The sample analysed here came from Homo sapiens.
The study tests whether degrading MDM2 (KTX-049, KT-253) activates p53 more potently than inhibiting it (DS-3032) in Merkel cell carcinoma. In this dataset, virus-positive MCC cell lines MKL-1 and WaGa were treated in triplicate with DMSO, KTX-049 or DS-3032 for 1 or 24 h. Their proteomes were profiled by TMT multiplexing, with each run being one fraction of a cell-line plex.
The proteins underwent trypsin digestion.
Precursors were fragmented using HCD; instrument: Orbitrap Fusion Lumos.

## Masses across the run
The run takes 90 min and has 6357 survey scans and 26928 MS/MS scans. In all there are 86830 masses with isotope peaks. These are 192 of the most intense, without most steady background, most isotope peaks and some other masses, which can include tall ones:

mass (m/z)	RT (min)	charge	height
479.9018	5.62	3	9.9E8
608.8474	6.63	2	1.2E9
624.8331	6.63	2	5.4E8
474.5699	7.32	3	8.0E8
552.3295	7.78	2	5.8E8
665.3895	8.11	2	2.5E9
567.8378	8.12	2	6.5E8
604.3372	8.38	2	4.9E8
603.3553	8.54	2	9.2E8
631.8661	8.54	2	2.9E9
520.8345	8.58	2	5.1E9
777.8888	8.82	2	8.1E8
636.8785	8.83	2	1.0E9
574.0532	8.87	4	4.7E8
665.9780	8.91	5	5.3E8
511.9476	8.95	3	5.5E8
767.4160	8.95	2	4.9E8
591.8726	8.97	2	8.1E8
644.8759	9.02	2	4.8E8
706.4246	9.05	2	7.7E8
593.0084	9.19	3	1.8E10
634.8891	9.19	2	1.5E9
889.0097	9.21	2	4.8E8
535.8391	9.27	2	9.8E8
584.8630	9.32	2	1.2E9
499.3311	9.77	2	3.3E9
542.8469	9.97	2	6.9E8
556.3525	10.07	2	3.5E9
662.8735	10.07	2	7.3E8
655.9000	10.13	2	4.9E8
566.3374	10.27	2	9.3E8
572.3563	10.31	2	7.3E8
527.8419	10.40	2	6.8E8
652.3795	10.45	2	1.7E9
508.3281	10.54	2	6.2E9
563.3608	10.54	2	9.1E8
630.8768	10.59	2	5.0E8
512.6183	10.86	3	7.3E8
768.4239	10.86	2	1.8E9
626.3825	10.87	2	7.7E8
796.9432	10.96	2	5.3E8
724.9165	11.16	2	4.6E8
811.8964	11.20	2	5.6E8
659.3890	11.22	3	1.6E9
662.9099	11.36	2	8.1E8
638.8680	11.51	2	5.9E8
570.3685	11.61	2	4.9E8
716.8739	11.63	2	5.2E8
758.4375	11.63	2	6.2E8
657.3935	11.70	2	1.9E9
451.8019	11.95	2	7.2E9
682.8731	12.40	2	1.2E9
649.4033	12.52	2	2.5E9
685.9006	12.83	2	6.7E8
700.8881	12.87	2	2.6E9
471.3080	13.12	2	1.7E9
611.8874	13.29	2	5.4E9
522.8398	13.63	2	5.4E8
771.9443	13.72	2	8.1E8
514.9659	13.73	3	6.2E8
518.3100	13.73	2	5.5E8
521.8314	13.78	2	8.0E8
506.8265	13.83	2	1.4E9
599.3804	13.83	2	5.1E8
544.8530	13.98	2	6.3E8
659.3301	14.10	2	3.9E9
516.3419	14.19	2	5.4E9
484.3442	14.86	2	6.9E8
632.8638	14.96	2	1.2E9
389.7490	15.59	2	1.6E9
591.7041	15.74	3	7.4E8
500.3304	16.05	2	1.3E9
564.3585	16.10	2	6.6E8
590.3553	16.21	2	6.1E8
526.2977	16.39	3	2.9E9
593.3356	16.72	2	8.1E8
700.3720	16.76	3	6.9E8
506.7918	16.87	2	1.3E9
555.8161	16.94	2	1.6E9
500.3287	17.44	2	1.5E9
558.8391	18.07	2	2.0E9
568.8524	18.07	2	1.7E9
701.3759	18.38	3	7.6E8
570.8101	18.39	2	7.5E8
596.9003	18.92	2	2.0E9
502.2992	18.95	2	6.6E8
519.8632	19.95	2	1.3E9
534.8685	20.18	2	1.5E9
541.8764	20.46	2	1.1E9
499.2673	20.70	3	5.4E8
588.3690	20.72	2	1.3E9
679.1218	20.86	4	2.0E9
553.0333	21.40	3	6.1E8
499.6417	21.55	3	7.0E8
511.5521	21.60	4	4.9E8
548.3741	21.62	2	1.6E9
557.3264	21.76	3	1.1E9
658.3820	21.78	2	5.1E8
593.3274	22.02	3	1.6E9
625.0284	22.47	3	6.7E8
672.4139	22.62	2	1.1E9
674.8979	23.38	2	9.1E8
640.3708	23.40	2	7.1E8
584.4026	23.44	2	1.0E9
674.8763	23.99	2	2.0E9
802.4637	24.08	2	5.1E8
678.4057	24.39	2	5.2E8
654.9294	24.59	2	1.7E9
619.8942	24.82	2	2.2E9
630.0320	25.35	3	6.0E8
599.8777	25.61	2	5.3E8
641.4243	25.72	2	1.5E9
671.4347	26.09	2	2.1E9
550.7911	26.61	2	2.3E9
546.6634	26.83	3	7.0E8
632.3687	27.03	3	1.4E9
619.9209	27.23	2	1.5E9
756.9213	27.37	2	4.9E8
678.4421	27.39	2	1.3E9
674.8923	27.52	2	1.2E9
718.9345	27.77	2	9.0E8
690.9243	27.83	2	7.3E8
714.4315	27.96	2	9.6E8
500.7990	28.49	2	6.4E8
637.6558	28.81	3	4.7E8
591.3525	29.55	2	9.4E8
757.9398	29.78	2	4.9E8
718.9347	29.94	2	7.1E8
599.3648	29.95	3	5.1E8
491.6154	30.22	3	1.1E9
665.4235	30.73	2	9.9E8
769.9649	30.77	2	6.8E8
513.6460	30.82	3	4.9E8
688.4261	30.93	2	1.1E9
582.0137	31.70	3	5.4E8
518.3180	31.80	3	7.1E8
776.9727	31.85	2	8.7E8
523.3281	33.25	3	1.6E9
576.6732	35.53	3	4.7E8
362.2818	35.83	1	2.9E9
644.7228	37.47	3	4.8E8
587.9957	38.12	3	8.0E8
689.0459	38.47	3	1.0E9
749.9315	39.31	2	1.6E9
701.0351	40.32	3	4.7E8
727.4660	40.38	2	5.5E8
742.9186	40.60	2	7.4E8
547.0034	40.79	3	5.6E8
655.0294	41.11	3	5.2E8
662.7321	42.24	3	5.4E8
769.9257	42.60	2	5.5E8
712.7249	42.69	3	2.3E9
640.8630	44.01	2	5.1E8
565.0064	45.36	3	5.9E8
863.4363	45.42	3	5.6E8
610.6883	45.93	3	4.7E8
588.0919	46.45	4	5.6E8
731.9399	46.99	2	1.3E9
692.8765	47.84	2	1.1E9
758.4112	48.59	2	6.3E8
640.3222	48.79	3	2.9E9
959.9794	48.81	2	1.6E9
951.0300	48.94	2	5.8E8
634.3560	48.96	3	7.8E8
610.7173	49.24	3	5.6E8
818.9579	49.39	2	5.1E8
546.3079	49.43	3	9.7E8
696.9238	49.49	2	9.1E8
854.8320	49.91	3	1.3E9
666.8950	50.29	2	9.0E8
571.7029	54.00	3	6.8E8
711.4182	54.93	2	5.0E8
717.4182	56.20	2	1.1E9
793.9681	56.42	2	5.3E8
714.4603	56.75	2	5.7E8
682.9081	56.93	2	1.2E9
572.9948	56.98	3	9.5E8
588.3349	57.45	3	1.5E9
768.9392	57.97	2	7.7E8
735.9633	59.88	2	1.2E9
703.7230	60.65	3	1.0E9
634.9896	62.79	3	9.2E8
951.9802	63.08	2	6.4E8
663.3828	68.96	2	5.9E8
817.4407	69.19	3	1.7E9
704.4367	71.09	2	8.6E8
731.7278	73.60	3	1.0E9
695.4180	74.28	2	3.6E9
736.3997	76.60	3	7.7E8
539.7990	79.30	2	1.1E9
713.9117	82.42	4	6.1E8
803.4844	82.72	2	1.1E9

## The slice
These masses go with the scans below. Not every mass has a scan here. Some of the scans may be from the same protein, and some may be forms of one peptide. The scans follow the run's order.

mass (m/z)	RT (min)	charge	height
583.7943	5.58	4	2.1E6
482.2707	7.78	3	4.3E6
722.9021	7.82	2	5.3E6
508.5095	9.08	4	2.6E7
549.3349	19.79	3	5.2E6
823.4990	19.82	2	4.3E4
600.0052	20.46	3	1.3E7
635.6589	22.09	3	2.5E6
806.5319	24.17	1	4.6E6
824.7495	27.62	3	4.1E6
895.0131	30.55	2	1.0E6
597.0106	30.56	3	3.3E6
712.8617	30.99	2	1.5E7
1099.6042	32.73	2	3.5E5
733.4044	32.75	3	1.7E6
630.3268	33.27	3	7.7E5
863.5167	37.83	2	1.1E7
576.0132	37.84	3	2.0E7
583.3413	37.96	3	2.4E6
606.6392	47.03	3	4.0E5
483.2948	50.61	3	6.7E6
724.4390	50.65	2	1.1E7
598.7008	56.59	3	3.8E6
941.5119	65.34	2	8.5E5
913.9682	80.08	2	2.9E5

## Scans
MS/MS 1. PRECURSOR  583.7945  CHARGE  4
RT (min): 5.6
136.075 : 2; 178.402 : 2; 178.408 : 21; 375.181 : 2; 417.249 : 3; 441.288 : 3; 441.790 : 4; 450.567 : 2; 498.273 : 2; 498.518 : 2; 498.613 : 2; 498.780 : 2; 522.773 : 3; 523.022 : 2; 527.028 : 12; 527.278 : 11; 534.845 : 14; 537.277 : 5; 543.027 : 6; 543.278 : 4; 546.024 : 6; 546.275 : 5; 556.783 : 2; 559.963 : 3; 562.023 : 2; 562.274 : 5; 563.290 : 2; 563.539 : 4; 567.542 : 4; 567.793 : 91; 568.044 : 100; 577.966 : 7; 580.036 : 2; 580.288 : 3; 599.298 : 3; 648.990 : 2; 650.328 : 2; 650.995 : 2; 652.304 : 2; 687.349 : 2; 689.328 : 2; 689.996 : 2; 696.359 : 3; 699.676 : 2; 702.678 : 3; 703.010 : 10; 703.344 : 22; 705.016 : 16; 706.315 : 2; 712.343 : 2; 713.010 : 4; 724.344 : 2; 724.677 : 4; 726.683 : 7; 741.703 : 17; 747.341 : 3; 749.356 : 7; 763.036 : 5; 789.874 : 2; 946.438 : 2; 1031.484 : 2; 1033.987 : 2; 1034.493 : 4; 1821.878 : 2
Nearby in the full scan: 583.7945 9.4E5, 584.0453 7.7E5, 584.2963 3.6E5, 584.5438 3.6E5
Shortlist: unknown

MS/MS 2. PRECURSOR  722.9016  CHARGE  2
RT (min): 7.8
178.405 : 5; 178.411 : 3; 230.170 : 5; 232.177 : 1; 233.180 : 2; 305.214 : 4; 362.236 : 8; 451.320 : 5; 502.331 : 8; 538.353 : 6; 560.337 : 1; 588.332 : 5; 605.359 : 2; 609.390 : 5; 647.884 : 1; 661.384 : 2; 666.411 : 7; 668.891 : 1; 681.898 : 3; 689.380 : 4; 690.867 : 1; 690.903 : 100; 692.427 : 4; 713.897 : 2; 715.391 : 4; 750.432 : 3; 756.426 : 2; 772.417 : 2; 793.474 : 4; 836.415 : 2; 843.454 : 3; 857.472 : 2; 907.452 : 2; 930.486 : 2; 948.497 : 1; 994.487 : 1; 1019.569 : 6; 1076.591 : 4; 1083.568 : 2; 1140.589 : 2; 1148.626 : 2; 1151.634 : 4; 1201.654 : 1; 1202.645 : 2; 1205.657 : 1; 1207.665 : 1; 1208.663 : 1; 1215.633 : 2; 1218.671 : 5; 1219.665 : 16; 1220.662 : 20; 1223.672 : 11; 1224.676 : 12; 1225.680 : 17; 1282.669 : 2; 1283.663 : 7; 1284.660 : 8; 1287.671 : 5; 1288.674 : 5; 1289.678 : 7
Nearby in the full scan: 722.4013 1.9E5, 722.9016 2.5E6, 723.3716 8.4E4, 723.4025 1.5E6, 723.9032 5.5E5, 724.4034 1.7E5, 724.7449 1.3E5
Shortlist:
1. (+304.21)-GPETM(+15.99)ASK(+304.21), probability 90%
What each peak is: 305.214 [whole tag], 362.236 [b1], 451.320 [y1], 538.353 [y2], 560.337 [a3], 588.332 [b3], 609.390 [y3], 661.384 [a4], 689.380 [b4], 690.903 [precursor-CH4SO++], 692.427 [y4-CH4SO], 713.897 [precursor-H2O++], 756.426 [y4], 772.417 [b5-CH4SO], 793.474 [y5-CH4SO], 836.415 [b5], 843.454 [b6-CH4SO], 857.472 [y5], 907.452 [b6], 930.486 [b7-CH4SO], 994.487 [b7], 1019.569 [y7-CH4SO], 1083.568 [y7]

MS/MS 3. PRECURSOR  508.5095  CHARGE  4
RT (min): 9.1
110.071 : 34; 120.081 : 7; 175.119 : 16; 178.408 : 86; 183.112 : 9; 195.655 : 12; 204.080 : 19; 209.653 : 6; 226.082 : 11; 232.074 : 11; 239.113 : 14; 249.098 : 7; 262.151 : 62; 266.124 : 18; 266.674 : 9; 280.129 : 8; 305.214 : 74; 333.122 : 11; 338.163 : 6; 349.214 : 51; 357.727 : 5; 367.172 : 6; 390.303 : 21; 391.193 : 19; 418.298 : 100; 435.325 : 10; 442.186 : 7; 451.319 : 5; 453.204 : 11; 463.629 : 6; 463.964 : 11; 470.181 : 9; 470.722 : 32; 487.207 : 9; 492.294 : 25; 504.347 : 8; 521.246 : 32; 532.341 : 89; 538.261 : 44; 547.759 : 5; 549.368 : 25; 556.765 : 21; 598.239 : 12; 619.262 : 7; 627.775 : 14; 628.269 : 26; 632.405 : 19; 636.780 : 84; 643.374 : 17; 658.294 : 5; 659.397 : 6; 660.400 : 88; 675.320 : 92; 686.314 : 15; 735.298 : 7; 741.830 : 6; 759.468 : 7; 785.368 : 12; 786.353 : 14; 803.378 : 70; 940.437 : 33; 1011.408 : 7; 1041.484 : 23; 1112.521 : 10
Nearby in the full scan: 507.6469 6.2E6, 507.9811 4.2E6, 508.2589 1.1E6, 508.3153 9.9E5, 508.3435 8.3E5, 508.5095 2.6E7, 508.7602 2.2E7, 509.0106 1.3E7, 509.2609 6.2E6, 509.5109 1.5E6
Shortlist:
1. (+304.21)-LNQVC(+57.02)ATHQHFESR, probability 99%
What each peak is: 110.071 [immonium H], 120.081 [immonium F], 175.119 [y1], 204.080 [int(C(+57.02)A-CO)], 232.074 [int(C(+57.02)A)], 239.113 [int(TH)], 262.151 [y2], 266.124 [int(HQ)], 305.214 [whole tag], 333.122 [int(C(+57.02)AT)], 338.163 [y5++], 367.172 [int(THQ)], 390.303 [a1], 391.193 [y3], 418.298 [b1], 470.181 [int(C(+57.02)ATH)], 470.722 [y7++], 504.347 [a2], 521.246 [y8++], 532.341 [b2], 538.261 [y4], 547.759 [y9-H2O++], 556.765 [y9++], 627.775 [y10-H2O++], 628.269 [y10-NH3++], 632.405 [a3], 636.780 [y10++], 643.374 [b3-NH3], 658.294 [y5-NH3], 660.400 [b3], 675.320 [y5], 686.314 [y11++], 741.830 [y12-NH3++], 759.468 [b4], 785.368 [y6-H2O], 786.353 [y6-NH3], 803.378 [y6], 940.437 [y7], 1041.484 [y8], 1112.521 [y9]

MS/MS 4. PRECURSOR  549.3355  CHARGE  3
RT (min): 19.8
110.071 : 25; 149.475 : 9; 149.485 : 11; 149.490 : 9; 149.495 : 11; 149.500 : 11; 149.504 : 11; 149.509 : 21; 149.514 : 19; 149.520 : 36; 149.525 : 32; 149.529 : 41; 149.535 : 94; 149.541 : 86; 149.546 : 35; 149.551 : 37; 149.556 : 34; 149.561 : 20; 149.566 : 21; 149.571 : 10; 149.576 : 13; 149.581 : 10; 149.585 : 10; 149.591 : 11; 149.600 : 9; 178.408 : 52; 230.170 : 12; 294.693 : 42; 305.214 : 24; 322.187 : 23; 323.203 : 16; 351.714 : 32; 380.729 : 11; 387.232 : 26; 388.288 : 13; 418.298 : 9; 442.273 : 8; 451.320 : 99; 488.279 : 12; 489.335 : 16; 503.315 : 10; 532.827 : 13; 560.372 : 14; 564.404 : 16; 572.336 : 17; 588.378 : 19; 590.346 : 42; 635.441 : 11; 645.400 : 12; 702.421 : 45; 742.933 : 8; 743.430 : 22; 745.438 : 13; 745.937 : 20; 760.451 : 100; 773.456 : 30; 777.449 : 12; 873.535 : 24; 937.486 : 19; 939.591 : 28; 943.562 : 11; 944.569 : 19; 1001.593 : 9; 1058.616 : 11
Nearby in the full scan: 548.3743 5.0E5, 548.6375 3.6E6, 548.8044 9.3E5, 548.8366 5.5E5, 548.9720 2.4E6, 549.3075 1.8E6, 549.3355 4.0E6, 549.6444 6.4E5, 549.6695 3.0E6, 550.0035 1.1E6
Shortlist:
1. (+304.21)-PTSLGLAGGHK(+304.21), probability 99%
What each peak is: 110.071 [immonium H], 294.693 [y2++], 305.214 [whole tag], 323.203 [y3++], 351.714 [y4++], 387.232 [y5++], 451.320 [y1], 503.315 [b2], 588.378 [y2], 590.346 [b3], 645.400 [y3], 702.421 [y4], 760.451 [b5], 773.456 [y5], 873.535 [b6], 943.562 [y7], 944.569 [b7], 1001.593 [b8], 1058.616 [b9]

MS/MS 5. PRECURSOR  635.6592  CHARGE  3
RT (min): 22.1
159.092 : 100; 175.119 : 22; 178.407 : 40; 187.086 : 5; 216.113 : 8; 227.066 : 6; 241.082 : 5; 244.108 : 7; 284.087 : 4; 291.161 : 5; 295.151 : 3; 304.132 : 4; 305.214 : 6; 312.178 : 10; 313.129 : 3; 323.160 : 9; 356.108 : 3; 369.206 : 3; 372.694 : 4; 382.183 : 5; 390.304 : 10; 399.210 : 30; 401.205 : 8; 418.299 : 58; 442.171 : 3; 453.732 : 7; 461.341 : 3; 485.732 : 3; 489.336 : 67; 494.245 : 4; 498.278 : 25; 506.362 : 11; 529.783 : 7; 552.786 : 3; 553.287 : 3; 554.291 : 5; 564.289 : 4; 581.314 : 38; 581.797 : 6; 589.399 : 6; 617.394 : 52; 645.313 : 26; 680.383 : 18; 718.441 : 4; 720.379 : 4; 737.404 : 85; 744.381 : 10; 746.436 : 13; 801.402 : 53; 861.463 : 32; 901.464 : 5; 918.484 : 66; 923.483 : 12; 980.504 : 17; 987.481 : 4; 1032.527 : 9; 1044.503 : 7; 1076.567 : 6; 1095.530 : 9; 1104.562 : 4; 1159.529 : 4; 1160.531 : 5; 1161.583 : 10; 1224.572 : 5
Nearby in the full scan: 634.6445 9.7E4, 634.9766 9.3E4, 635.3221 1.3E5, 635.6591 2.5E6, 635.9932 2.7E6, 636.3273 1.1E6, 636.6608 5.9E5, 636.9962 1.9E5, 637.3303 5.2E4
Shortlist:
1. (+304.21)-LAQEN(+0.98)GWGVM(+15.99)VSHR, probability 99%
What each peak is: 159.092 [immonium W], 175.119 [y1], 216.113 [int(GW-CO)], 244.108 [int(GW)], 291.161 [y5-CH4SO++], 295.151 [y2-NH3], 304.132 [int(GVM(+15.99))], 305.214 [whole tag], 312.178 [y2], 323.160 [y5++], 369.206 [y7-CH4SO++], 372.694 [y6++], 382.183 [y3-NH3], 390.304 [a1], 399.210 [y3], 401.205 [y7++], 418.299 [b1], 461.341 [a2], 485.732 [y8-NH3++], 489.336 [b2], 494.245 [y8++], 498.278 [y4], 581.314 [y5-CH4SO], 589.399 [a3], 617.394 [b3], 645.313 [y5], 680.383 [y6-CH4SO], 718.441 [a4], 737.404 [y7-CH4SO], 744.381 [y6], 746.436 [b4], 801.402 [y7], 861.463 [b5], 901.464 [b6-NH3], 918.484 [b6], 923.483 [y8-CH4SO], 980.504 [y9-CH4SO], 987.481 [y8], 1044.503 [y9], 1076.567 [a7], 1095.530 [y10-CH4SO], 1104.562 [b7], 1159.529 [y10], 1160.531 [y10 iso1], 1161.583 [b8], 1224.572 [y11-CH4SO]

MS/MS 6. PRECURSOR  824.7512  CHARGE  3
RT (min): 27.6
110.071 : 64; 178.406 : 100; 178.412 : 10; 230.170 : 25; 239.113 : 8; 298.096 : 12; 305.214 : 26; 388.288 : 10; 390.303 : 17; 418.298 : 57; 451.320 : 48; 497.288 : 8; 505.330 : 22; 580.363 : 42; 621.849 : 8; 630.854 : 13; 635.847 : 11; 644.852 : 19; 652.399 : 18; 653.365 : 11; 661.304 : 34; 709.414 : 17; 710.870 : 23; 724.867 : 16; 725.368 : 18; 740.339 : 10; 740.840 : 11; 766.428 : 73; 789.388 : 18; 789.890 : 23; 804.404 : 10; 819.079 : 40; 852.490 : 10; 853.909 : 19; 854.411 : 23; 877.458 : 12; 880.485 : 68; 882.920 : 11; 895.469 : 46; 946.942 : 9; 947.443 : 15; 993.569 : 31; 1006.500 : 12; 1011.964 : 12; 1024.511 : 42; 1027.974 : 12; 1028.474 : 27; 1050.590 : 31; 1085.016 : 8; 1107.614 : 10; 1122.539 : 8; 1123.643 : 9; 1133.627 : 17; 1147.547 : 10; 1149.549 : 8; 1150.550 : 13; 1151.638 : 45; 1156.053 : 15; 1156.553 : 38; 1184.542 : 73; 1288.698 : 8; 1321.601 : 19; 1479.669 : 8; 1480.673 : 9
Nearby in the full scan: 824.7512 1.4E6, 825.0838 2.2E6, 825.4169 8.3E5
Shortlist:
1. (+304.21)-ISFGGNLGTHC(+57.02)EEGEEK(+304.21), probability 99%
What each peak is: 110.071 [immonium H], 239.113 [int(TH)], 298.096 [int(HC(+57.02))], 305.214 [whole tag], 390.303 [a1], 418.298 [b1], 451.320 [y1], 505.330 [b2], 580.363 [y2], 635.847 [b10-H2O++], 644.852 [b10++], 652.399 [b3], 661.304 [y8++], 709.414 [b4], 724.867 [b11++], 725.368 [b11++ iso1], 740.339 [y10++], 740.840 [y10++ iso1], 789.388 [b12++], 789.890 [b12++ iso1], 819.079 [precursor-NH3+++], 852.490 [a6], 853.909 [b13++], 854.411 [b13++ iso1], 877.458 [y5-H2O], 880.485 [b6], 895.469 [y5], 946.942 [b15++], 947.443 [b15++ iso1], 993.569 [b7], 1006.500 [y6-H2O], 1024.511 [y6], 1027.974 [y16++], 1028.474 [y16++ iso1], 1050.590 [b8], 1123.643 [a9], 1133.627 [b9-H2O], 1151.638 [b9], 1184.542 [y7], 1288.698 [b10], 1321.601 [y8], 1479.669 [y10], 1480.673 [y10 iso1]

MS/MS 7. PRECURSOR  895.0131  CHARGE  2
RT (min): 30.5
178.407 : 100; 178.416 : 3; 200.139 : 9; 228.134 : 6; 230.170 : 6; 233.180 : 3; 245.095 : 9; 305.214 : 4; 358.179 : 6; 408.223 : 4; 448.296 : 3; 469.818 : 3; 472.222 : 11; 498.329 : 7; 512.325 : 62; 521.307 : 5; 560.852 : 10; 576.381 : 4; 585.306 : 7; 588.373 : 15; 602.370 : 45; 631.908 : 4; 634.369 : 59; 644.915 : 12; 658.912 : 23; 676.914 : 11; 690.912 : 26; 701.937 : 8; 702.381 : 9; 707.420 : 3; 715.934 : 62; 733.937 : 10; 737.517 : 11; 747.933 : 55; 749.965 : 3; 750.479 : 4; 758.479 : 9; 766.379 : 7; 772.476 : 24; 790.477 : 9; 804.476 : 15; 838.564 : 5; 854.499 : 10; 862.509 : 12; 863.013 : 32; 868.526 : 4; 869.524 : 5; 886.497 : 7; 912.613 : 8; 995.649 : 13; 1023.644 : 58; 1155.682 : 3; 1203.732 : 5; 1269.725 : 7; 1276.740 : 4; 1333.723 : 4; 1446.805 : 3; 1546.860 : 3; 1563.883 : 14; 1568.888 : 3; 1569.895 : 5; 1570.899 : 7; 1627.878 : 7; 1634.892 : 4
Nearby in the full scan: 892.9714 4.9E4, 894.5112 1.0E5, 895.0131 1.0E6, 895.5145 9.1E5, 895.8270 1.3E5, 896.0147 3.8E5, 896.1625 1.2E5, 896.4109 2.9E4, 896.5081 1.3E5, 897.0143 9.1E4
Shortlist:
1. (+304.21)-K(+304.21)TGQPM(+15.99)INLY, probability 99%
What each peak is: 305.214 [whole tag], 358.179 [int(PM(+15.99)I)], 472.222 [int(PM(+15.99)IN)], 560.852 [b5++], 585.306 [int(PM(+15.99)INL)], 634.369 [b6++], 690.912 [b7++], 702.381 [y6-CH4SO], 737.517 [b1], 747.933 [b8++], 766.379 [y6], 804.476 [b9++], 838.564 [b2], 863.013 [precursor-CH4SO++], 886.497 [precursor-NH3++], 995.649 [a4], 1023.644 [b4], 1203.732 [b6-CH4SO]

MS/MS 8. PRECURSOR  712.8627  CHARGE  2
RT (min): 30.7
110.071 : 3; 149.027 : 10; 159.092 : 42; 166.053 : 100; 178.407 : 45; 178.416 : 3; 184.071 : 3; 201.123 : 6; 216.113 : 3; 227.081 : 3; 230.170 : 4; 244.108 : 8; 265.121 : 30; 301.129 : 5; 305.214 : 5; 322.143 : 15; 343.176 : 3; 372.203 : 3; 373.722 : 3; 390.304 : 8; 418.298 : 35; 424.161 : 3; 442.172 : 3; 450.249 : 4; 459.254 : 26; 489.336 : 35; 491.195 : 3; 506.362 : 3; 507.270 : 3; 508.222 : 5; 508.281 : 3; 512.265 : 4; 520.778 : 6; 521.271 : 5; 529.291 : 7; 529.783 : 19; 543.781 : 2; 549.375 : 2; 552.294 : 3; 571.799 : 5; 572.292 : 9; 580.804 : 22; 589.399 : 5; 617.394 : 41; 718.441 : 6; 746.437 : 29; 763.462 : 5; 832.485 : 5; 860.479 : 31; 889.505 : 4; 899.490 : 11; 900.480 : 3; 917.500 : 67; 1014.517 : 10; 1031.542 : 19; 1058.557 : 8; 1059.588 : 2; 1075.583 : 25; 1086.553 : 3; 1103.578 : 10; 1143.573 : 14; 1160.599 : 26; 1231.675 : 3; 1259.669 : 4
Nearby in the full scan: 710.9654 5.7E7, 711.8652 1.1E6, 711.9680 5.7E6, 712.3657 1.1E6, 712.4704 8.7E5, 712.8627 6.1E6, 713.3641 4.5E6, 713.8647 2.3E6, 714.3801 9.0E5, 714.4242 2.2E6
Relative to scan 5, this peptide measures about 480.24 Da lighter. Shared peaks include scan 5's b1, b2, b3 and b4.
Shortlist:
1. (+304.21)-LAQENGWGVM(+15.99), probability 99%
What each peak is: 159.092 [immonium W], 166.053 [y1], 201.123 [y2-CH4SO], 216.113 [int(GW-CO)], 244.108 [int(GW)], 265.121 [y2], 301.129 [int(GWG)], 305.214 [whole tag], 322.143 [y3], 343.176 [int(WGV)], 390.304 [a1], 418.298 [b1], 489.336 [b2], 508.222 [y4], 589.399 [a3], 617.394 [b3], 718.441 [a4], 746.437 [b4], 832.485 [a5], 860.479 [b5], 889.505 [a6], 899.490 [b6-H2O], 900.480 [b6-NH3], 917.500 [b6], 1075.583 [a7], 1086.553 [b7-NH3], 1103.578 [b7], 1143.573 [b8-NH3], 1160.599 [b8], 1231.675 [a9], 1259.669 [b9]

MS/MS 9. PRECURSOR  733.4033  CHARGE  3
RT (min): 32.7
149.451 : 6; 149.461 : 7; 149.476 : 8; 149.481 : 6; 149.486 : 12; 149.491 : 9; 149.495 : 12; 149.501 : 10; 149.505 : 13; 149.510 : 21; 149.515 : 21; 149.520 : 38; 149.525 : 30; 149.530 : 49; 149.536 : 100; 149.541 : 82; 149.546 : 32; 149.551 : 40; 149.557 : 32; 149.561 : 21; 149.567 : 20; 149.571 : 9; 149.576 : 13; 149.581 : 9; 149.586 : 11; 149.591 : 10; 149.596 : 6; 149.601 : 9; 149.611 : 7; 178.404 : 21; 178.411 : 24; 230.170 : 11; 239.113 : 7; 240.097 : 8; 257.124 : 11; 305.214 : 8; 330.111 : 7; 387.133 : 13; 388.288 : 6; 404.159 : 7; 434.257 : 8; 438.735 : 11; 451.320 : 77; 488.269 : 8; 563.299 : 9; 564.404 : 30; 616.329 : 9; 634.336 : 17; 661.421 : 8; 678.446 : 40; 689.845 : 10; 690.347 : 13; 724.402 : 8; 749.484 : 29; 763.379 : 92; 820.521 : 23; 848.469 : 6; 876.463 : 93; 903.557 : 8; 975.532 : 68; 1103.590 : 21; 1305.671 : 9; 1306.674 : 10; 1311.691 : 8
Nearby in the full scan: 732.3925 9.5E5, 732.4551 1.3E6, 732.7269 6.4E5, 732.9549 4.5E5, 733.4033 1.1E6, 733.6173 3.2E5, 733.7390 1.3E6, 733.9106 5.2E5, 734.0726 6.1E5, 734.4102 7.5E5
Shortlist:
1. (+304.21)-EEAELVQQM(+15.99)AANIK(+304.21), probability 99%
What each peak is: 257.124 [int(AAN)], 305.214 [whole tag], 404.159 [int(QQM(+15.99))], 434.257 [b1], 451.320 [y1], 563.299 [b2], 564.404 [y2], 616.329 [b3-H2O], 634.336 [b3], 661.421 [y3-NH3], 678.446 [y3], 749.484 [y4], 763.379 [b4], 820.521 [y5], 848.469 [a5], 876.463 [b5], 903.557 [y6-CH4SO], 975.532 [b6], 1103.590 [b7]

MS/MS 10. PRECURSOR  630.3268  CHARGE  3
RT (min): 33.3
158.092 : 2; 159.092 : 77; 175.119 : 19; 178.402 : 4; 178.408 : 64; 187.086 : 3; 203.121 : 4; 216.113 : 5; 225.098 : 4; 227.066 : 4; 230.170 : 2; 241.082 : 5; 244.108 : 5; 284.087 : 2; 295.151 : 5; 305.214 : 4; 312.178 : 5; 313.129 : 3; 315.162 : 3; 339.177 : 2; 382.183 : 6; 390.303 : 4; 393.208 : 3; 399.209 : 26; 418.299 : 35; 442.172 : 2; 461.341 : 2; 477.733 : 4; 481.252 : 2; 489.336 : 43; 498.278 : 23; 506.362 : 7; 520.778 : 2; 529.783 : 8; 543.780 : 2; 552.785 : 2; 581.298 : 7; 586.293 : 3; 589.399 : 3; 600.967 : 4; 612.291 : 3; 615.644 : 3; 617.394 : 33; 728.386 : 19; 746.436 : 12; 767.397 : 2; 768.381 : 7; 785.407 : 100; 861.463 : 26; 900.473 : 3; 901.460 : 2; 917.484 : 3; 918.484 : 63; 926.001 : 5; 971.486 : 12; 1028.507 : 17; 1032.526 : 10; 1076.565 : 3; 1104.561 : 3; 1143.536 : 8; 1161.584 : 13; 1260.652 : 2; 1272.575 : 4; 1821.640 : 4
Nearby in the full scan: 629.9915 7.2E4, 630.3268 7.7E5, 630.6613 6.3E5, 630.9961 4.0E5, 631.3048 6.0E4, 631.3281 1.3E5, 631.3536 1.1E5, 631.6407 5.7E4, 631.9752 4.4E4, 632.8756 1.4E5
Compared with scan 5, this peptide measures about 16.00 Da lighter. Recurring here: that scan's b5, b6, b7, b8, y1, y2, y3 and y4. Moved by the same mass, divided by the ion's charge: that scan's y5++ to 315.162, y6 to 728.386, y7 to 785.407, y7++ to 393.208, y8 to 971.486.
Shortlist:
1. (+304.21)-LAQEN(+0.98)GWGVMVSHR, probability 99%
What each peak is: 158.092 [y1-NH3], 159.092 [immonium W], 175.119 [y1], 216.113 [int(GW-CO)], 225.098 [int(SH)], 244.108 [int(GW)], 295.151 [y2-NH3], 305.214 [whole tag], 312.178 [y2], 315.162 [y5++], 382.183 [y3-NH3], 390.303 [a1], 393.208 [y7++], 399.209 [y3], 418.299 [b1], 461.341 [a2], 477.733 [y8-NH3++], 481.252 [y4-NH3], 489.336 [b2], 498.278 [y4], 589.399 [a3], 612.291 [y5-NH3], 617.394 [b3], 728.386 [y6], 746.436 [b4], 767.397 [y7-H2O], 768.381 [y7-NH3], 785.407 [y7], 861.463 [b5], 900.473 [b6-H2O], 901.460 [b6-NH3], 918.484 [b6], 971.486 [y8], 1028.507 [y9], 1076.565 [a7], 1104.561 [b7], 1143.536 [y10], 1161.584 [b8], 1260.652 [b9], 1272.575 [y11]

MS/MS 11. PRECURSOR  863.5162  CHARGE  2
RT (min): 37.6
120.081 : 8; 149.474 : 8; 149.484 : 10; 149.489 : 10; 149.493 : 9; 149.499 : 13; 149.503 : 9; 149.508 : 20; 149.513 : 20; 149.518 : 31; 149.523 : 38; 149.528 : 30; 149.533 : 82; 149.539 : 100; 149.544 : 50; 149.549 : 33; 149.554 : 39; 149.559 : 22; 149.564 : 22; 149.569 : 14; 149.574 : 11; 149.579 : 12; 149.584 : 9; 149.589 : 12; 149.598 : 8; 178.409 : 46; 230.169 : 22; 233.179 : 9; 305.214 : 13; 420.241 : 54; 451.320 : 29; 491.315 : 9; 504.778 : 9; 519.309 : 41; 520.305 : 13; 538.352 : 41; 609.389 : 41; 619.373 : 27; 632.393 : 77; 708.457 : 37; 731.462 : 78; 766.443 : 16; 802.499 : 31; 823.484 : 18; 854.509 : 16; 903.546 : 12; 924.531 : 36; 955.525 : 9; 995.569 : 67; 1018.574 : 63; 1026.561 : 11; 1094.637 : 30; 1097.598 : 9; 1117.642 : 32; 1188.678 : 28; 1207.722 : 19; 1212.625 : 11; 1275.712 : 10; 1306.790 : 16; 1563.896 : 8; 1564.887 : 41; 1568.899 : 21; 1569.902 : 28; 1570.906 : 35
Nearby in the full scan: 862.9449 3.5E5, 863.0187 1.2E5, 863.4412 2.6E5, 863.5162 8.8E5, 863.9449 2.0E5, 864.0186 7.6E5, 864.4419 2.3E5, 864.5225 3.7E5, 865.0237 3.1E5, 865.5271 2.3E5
Shortlist:
1. (+304.21)-DVLVATDVASK(+304.21), probability 99%
What each peak is: 305.214 [whole tag], 420.241 [b1], 451.320 [y1], 491.315 [a2], 519.309 [b2], 538.352 [y2], 609.389 [y3], 632.393 [b3], 708.457 [y4], 731.462 [b4], 802.499 [b5], 823.484 [y5], 854.509 [precursor-H2O++], 903.546 [b6], 924.531 [y6], 995.569 [y7], 1018.574 [b7], 1094.637 [y8], 1117.642 [b8], 1188.678 [b9], 1207.722 [y9], 1275.712 [b10], 1306.790 [y10]

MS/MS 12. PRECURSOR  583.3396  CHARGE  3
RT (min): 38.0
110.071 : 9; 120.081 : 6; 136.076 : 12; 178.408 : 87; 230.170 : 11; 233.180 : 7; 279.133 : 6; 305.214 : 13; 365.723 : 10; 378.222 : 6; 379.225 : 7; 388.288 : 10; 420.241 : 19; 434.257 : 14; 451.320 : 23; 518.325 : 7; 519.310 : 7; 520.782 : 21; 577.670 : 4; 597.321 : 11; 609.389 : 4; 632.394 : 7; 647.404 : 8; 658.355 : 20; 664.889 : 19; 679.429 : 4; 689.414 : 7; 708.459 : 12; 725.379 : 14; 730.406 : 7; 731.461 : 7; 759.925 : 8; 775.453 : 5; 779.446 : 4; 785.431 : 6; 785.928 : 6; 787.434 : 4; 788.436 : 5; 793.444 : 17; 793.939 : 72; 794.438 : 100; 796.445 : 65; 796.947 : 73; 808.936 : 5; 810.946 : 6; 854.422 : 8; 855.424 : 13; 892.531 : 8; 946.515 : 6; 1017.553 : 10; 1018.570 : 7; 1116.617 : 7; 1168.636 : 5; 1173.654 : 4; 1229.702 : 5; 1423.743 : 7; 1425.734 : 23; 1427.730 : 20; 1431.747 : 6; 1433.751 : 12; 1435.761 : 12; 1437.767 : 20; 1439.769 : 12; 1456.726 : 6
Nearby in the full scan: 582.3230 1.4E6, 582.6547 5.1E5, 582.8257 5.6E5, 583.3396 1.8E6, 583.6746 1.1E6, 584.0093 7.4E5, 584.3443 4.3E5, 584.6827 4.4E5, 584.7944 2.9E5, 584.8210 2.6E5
Shortlist:
1. (+304.21)-DVLVATDVASK(+304.21), carrying a sodium ion in place of a proton (+21.982 Da) at an undetermined site, probability 40%
What each peak is: 305.214 [whole tag], 420.241 [b1], 451.320 [y1], 519.310 [b2], 577.670 [precursor-NH3+++], 609.389 [y3], 632.394 [b3], 664.889 [y10++], 708.459 [y4], 731.461 [b4], 946.515 [y6], 1017.553 [y7], 1116.617 [y8], 1229.702 [y9]

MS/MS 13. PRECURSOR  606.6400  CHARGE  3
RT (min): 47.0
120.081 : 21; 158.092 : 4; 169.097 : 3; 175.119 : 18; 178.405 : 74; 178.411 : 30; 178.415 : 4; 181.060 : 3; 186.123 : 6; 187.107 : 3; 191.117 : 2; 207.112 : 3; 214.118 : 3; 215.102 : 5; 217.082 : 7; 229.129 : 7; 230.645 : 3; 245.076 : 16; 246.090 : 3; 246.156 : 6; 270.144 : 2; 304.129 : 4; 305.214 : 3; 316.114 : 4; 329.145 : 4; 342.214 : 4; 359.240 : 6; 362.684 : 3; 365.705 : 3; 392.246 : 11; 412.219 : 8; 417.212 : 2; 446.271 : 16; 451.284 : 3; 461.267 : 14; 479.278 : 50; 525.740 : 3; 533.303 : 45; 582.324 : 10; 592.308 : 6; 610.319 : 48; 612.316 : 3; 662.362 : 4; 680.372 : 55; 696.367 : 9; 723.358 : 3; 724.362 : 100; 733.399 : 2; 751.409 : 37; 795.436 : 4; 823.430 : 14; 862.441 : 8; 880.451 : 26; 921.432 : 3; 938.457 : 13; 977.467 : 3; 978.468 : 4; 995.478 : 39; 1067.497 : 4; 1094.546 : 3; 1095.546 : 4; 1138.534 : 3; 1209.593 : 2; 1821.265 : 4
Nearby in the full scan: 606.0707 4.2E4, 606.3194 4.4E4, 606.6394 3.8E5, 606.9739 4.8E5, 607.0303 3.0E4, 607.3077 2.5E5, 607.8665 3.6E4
Shortlist:
1. (+304.21)-SSMNVDEAFSSLAR, probability 99%
What each peak is: 120.081 [immonium F], 158.092 [y1-NH3], 175.119 [y1], 186.123 [int(NV-CO)], 187.107 [int(VD-CO)], 214.118 [int(NV)], 215.102 [int(VD)], 217.082 [int(DE-CO)], 229.129 [y2-NH3], 245.076 [int(DE)], 246.090 [int(MN)], 246.156 [y2], 305.214 [whole tag], 316.114 [int(DEA)], 329.145 [int(NVD)], 342.214 [y3-NH3], 359.240 [y3], 392.246 [b1], 446.271 [y4], 451.284 [a2], 461.267 [b2-H2O], 479.278 [b2], 533.303 [y5], 582.324 [a3], 592.308 [b3-H2O], 610.319 [b3], 662.362 [y6-H2O], 680.372 [y6], 696.367 [a4], 724.362 [b4], 733.399 [y7-H2O], 751.409 [y7], 795.436 [a5], 823.430 [b5], 862.441 [y8-H2O], 880.451 [y8], 921.432 [b6-NH3], 938.457 [b6], 977.467 [y9-H2O], 978.468 [y9-H2O iso1], 995.478 [y9], 1067.497 [b7], 1094.546 [y10], 1095.546 [y10 iso1], 1138.534 [b8]

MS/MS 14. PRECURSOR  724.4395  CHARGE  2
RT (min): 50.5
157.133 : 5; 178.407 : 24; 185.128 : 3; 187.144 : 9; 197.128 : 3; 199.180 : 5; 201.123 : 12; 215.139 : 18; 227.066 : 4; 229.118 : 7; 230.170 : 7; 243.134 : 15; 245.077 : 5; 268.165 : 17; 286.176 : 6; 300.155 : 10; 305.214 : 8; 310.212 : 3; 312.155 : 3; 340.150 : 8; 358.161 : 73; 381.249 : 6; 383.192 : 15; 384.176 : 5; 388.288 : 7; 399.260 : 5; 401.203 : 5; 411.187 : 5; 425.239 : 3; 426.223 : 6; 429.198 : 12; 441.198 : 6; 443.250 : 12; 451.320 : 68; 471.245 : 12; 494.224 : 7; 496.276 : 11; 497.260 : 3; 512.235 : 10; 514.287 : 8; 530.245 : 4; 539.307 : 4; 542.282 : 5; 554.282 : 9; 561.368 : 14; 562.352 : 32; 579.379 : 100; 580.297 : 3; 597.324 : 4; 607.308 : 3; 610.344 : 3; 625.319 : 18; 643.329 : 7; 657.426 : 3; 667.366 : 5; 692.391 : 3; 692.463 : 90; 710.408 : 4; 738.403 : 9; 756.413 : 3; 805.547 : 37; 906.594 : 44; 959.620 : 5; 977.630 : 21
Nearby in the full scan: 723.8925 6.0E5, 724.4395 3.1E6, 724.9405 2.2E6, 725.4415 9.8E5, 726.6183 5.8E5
Shortlist:
1. LEDLATLIQK(+304.21), probability 99%
What each peak is: 157.133 [int(LA-CO)], 185.128 [int(LA)], 201.123 [int(DL-CO)], 215.139 [a2], 227.066 [int(ED-H2O)], 229.118 [int(DL)], 243.134 [b2], 245.077 [int(ED)], 268.165 [int(LAT-H2O)], 286.176 [int(LAT)], 300.155 [int(DLA)], 305.214 [whole tag], 340.150 [b3-H2O], 358.161 [b3], 399.260 [int(LATL)], 401.203 [int(DLAT)], 429.198 [int(EDLA)], 443.250 [a4], 451.320 [y1], 471.245 [b4], 514.287 [a5], 542.282 [b5], 561.368 [y2-H2O], 562.352 [y2-NH3], 579.379 [y2], 625.319 [b6-H2O], 643.329 [b6], 692.463 [y3], 738.403 [b7-H2O], 756.413 [b7], 805.547 [y4], 906.594 [y5], 959.620 [y6-H2O], 977.630 [y6]

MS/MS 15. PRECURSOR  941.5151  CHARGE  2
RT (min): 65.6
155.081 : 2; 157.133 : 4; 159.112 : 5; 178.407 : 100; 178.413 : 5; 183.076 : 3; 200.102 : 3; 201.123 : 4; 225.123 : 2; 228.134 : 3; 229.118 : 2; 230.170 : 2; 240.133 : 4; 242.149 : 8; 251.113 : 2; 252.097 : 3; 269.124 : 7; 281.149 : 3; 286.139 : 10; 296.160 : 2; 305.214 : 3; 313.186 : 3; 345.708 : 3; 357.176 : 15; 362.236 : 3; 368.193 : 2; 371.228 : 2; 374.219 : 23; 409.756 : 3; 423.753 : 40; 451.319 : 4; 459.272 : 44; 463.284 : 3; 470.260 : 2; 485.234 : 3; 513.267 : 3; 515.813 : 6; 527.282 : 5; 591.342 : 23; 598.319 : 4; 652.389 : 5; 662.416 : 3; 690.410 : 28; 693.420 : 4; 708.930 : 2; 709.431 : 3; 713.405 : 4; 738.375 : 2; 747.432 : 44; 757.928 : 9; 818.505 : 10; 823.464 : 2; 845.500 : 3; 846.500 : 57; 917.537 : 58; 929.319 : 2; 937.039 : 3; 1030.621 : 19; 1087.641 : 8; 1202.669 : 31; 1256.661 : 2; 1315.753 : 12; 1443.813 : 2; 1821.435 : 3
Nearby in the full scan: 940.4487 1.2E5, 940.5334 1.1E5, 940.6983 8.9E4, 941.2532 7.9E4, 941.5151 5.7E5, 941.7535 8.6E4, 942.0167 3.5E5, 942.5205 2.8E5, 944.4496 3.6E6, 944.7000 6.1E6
Shortlist:
1. (+304.21)-GTQVGVALGDLQASVY, probability 99%
What each peak is: 200.102 [int(QA)], 201.123 [int(DL-CO)], 228.134 [int(QV)], 229.118 [int(DL)], 242.149 [int(LQ)], 281.149 [y2], 286.139 [int(LGD)], 305.214 [whole tag], 313.186 [int(LQA)], 357.176 [int(DLQ)], 362.236 [b1], 463.284 [b2], 591.342 [b3], 662.416 [a4], 690.410 [b4], 747.432 [b5], 818.505 [a6], 846.500 [b6], 917.537 [b7], 1030.621 [b8], 1087.641 [b9], 1202.669 [b10], 1315.753 [b11], 1443.813 [b12]

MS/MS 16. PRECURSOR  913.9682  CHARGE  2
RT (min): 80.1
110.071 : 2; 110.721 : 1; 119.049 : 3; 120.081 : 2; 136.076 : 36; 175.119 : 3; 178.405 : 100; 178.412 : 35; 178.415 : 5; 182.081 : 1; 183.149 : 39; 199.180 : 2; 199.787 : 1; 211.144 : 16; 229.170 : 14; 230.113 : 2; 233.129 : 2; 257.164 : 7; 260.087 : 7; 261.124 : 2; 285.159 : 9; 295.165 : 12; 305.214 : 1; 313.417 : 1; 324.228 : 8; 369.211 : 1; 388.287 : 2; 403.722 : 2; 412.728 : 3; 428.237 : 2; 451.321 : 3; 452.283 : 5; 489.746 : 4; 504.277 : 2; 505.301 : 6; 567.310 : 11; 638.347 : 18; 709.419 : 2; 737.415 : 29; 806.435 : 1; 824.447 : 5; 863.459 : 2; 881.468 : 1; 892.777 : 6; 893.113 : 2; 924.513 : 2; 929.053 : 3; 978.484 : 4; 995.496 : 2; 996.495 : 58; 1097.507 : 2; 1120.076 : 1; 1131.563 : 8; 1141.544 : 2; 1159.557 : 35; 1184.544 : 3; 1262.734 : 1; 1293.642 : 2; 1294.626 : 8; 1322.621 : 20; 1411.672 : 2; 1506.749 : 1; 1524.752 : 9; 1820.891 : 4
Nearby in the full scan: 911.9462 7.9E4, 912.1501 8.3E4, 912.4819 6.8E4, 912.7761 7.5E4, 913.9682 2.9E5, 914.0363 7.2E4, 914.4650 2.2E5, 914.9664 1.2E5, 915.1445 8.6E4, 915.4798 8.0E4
Shortlist: no confident match

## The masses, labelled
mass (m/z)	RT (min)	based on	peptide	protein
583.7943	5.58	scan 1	unassigned	-
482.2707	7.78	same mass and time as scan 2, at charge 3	(+304.21)-GPETM(+15.99)ASK(+304.21)	CIC
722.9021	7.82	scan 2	(+304.21)-GPETM(+15.99)ASK(+304.21)	CIC
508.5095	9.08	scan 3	(+304.21)-LNQVC(+57.02)ATHQHFESR	MYO1B
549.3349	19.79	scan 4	(+304.21)-PTSLGLAGGHK(+304.21)	CIC
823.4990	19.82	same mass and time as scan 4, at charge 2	(+304.21)-PTSLGLAGGHK(+304.21)	CIC
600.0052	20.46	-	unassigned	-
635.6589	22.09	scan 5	(+304.21)-LAQEN(+0.98)GWGVM(+15.99)VSHR	ENO2
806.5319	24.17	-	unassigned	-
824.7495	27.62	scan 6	(+304.21)-ISFGGNLGTHC(+57.02)EEGEEK(+304.21)	CIC
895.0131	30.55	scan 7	(+304.21)-K(+304.21)TGQPM(+15.99)INLY	FUS
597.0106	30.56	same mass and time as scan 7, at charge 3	(+304.21)-K(+304.21)TGQPM(+15.99)INLY	FUS
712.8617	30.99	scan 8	(+304.21)-LAQENGWGVM(+15.99)	ENO2
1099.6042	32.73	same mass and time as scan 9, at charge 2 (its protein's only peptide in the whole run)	(+304.21)-EEAELVQQM(+15.99)AANIK(+304.21)	TMEM120B (rests on one peptide)
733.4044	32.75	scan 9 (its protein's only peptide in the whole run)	(+304.21)-EEAELVQQM(+15.99)AANIK(+304.21)	TMEM120B (rests on one peptide)
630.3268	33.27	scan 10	(+304.21)-LAQEN(+0.98)GWGVMVSHR	ENO2
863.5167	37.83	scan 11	(+304.21)-DVLVATDVASK(+304.21)	DDX41
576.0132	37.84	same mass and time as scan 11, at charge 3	(+304.21)-DVLVATDVASK(+304.21)	DDX41
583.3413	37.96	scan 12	(+304.21)-DVLVATDVASK(+304.21) plus a sodium ion in place of a proton (+21.982 Da), site not determined (only a guess)	DDX41, if the peptide is right
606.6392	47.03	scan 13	(+304.21)-SSMNVDEAFSSLAR	RAB13
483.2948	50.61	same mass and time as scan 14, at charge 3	LEDLATLIQK(+304.21)	MYO1B
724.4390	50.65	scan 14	LEDLATLIQK(+304.21)	MYO1B
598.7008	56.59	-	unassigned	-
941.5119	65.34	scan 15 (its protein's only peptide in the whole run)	(+304.21)-GTQVGVALGDLQASVY	SHPK (rests on one peptide)
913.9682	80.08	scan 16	unassigned	-

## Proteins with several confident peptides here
- Scans 2, 4 and 6: 3 peptides of Protein capicua homolog (CIC, Q96RK0). These scans cover residues 387-403, 1192-1202 and 2170-2177 of its 2517 residues.
- Scans 3 and 14: 2 peptides of Unconventional myosin-Ib (MYO1B, O43795). These scans cover residues 479-492 and 704-713 of its 1136 residues.
- Scans 5, 8 and 10: 2 peptides of Gamma-enolase (ENO2, P09104). These scans cover residues 359-372 of its 434 residues.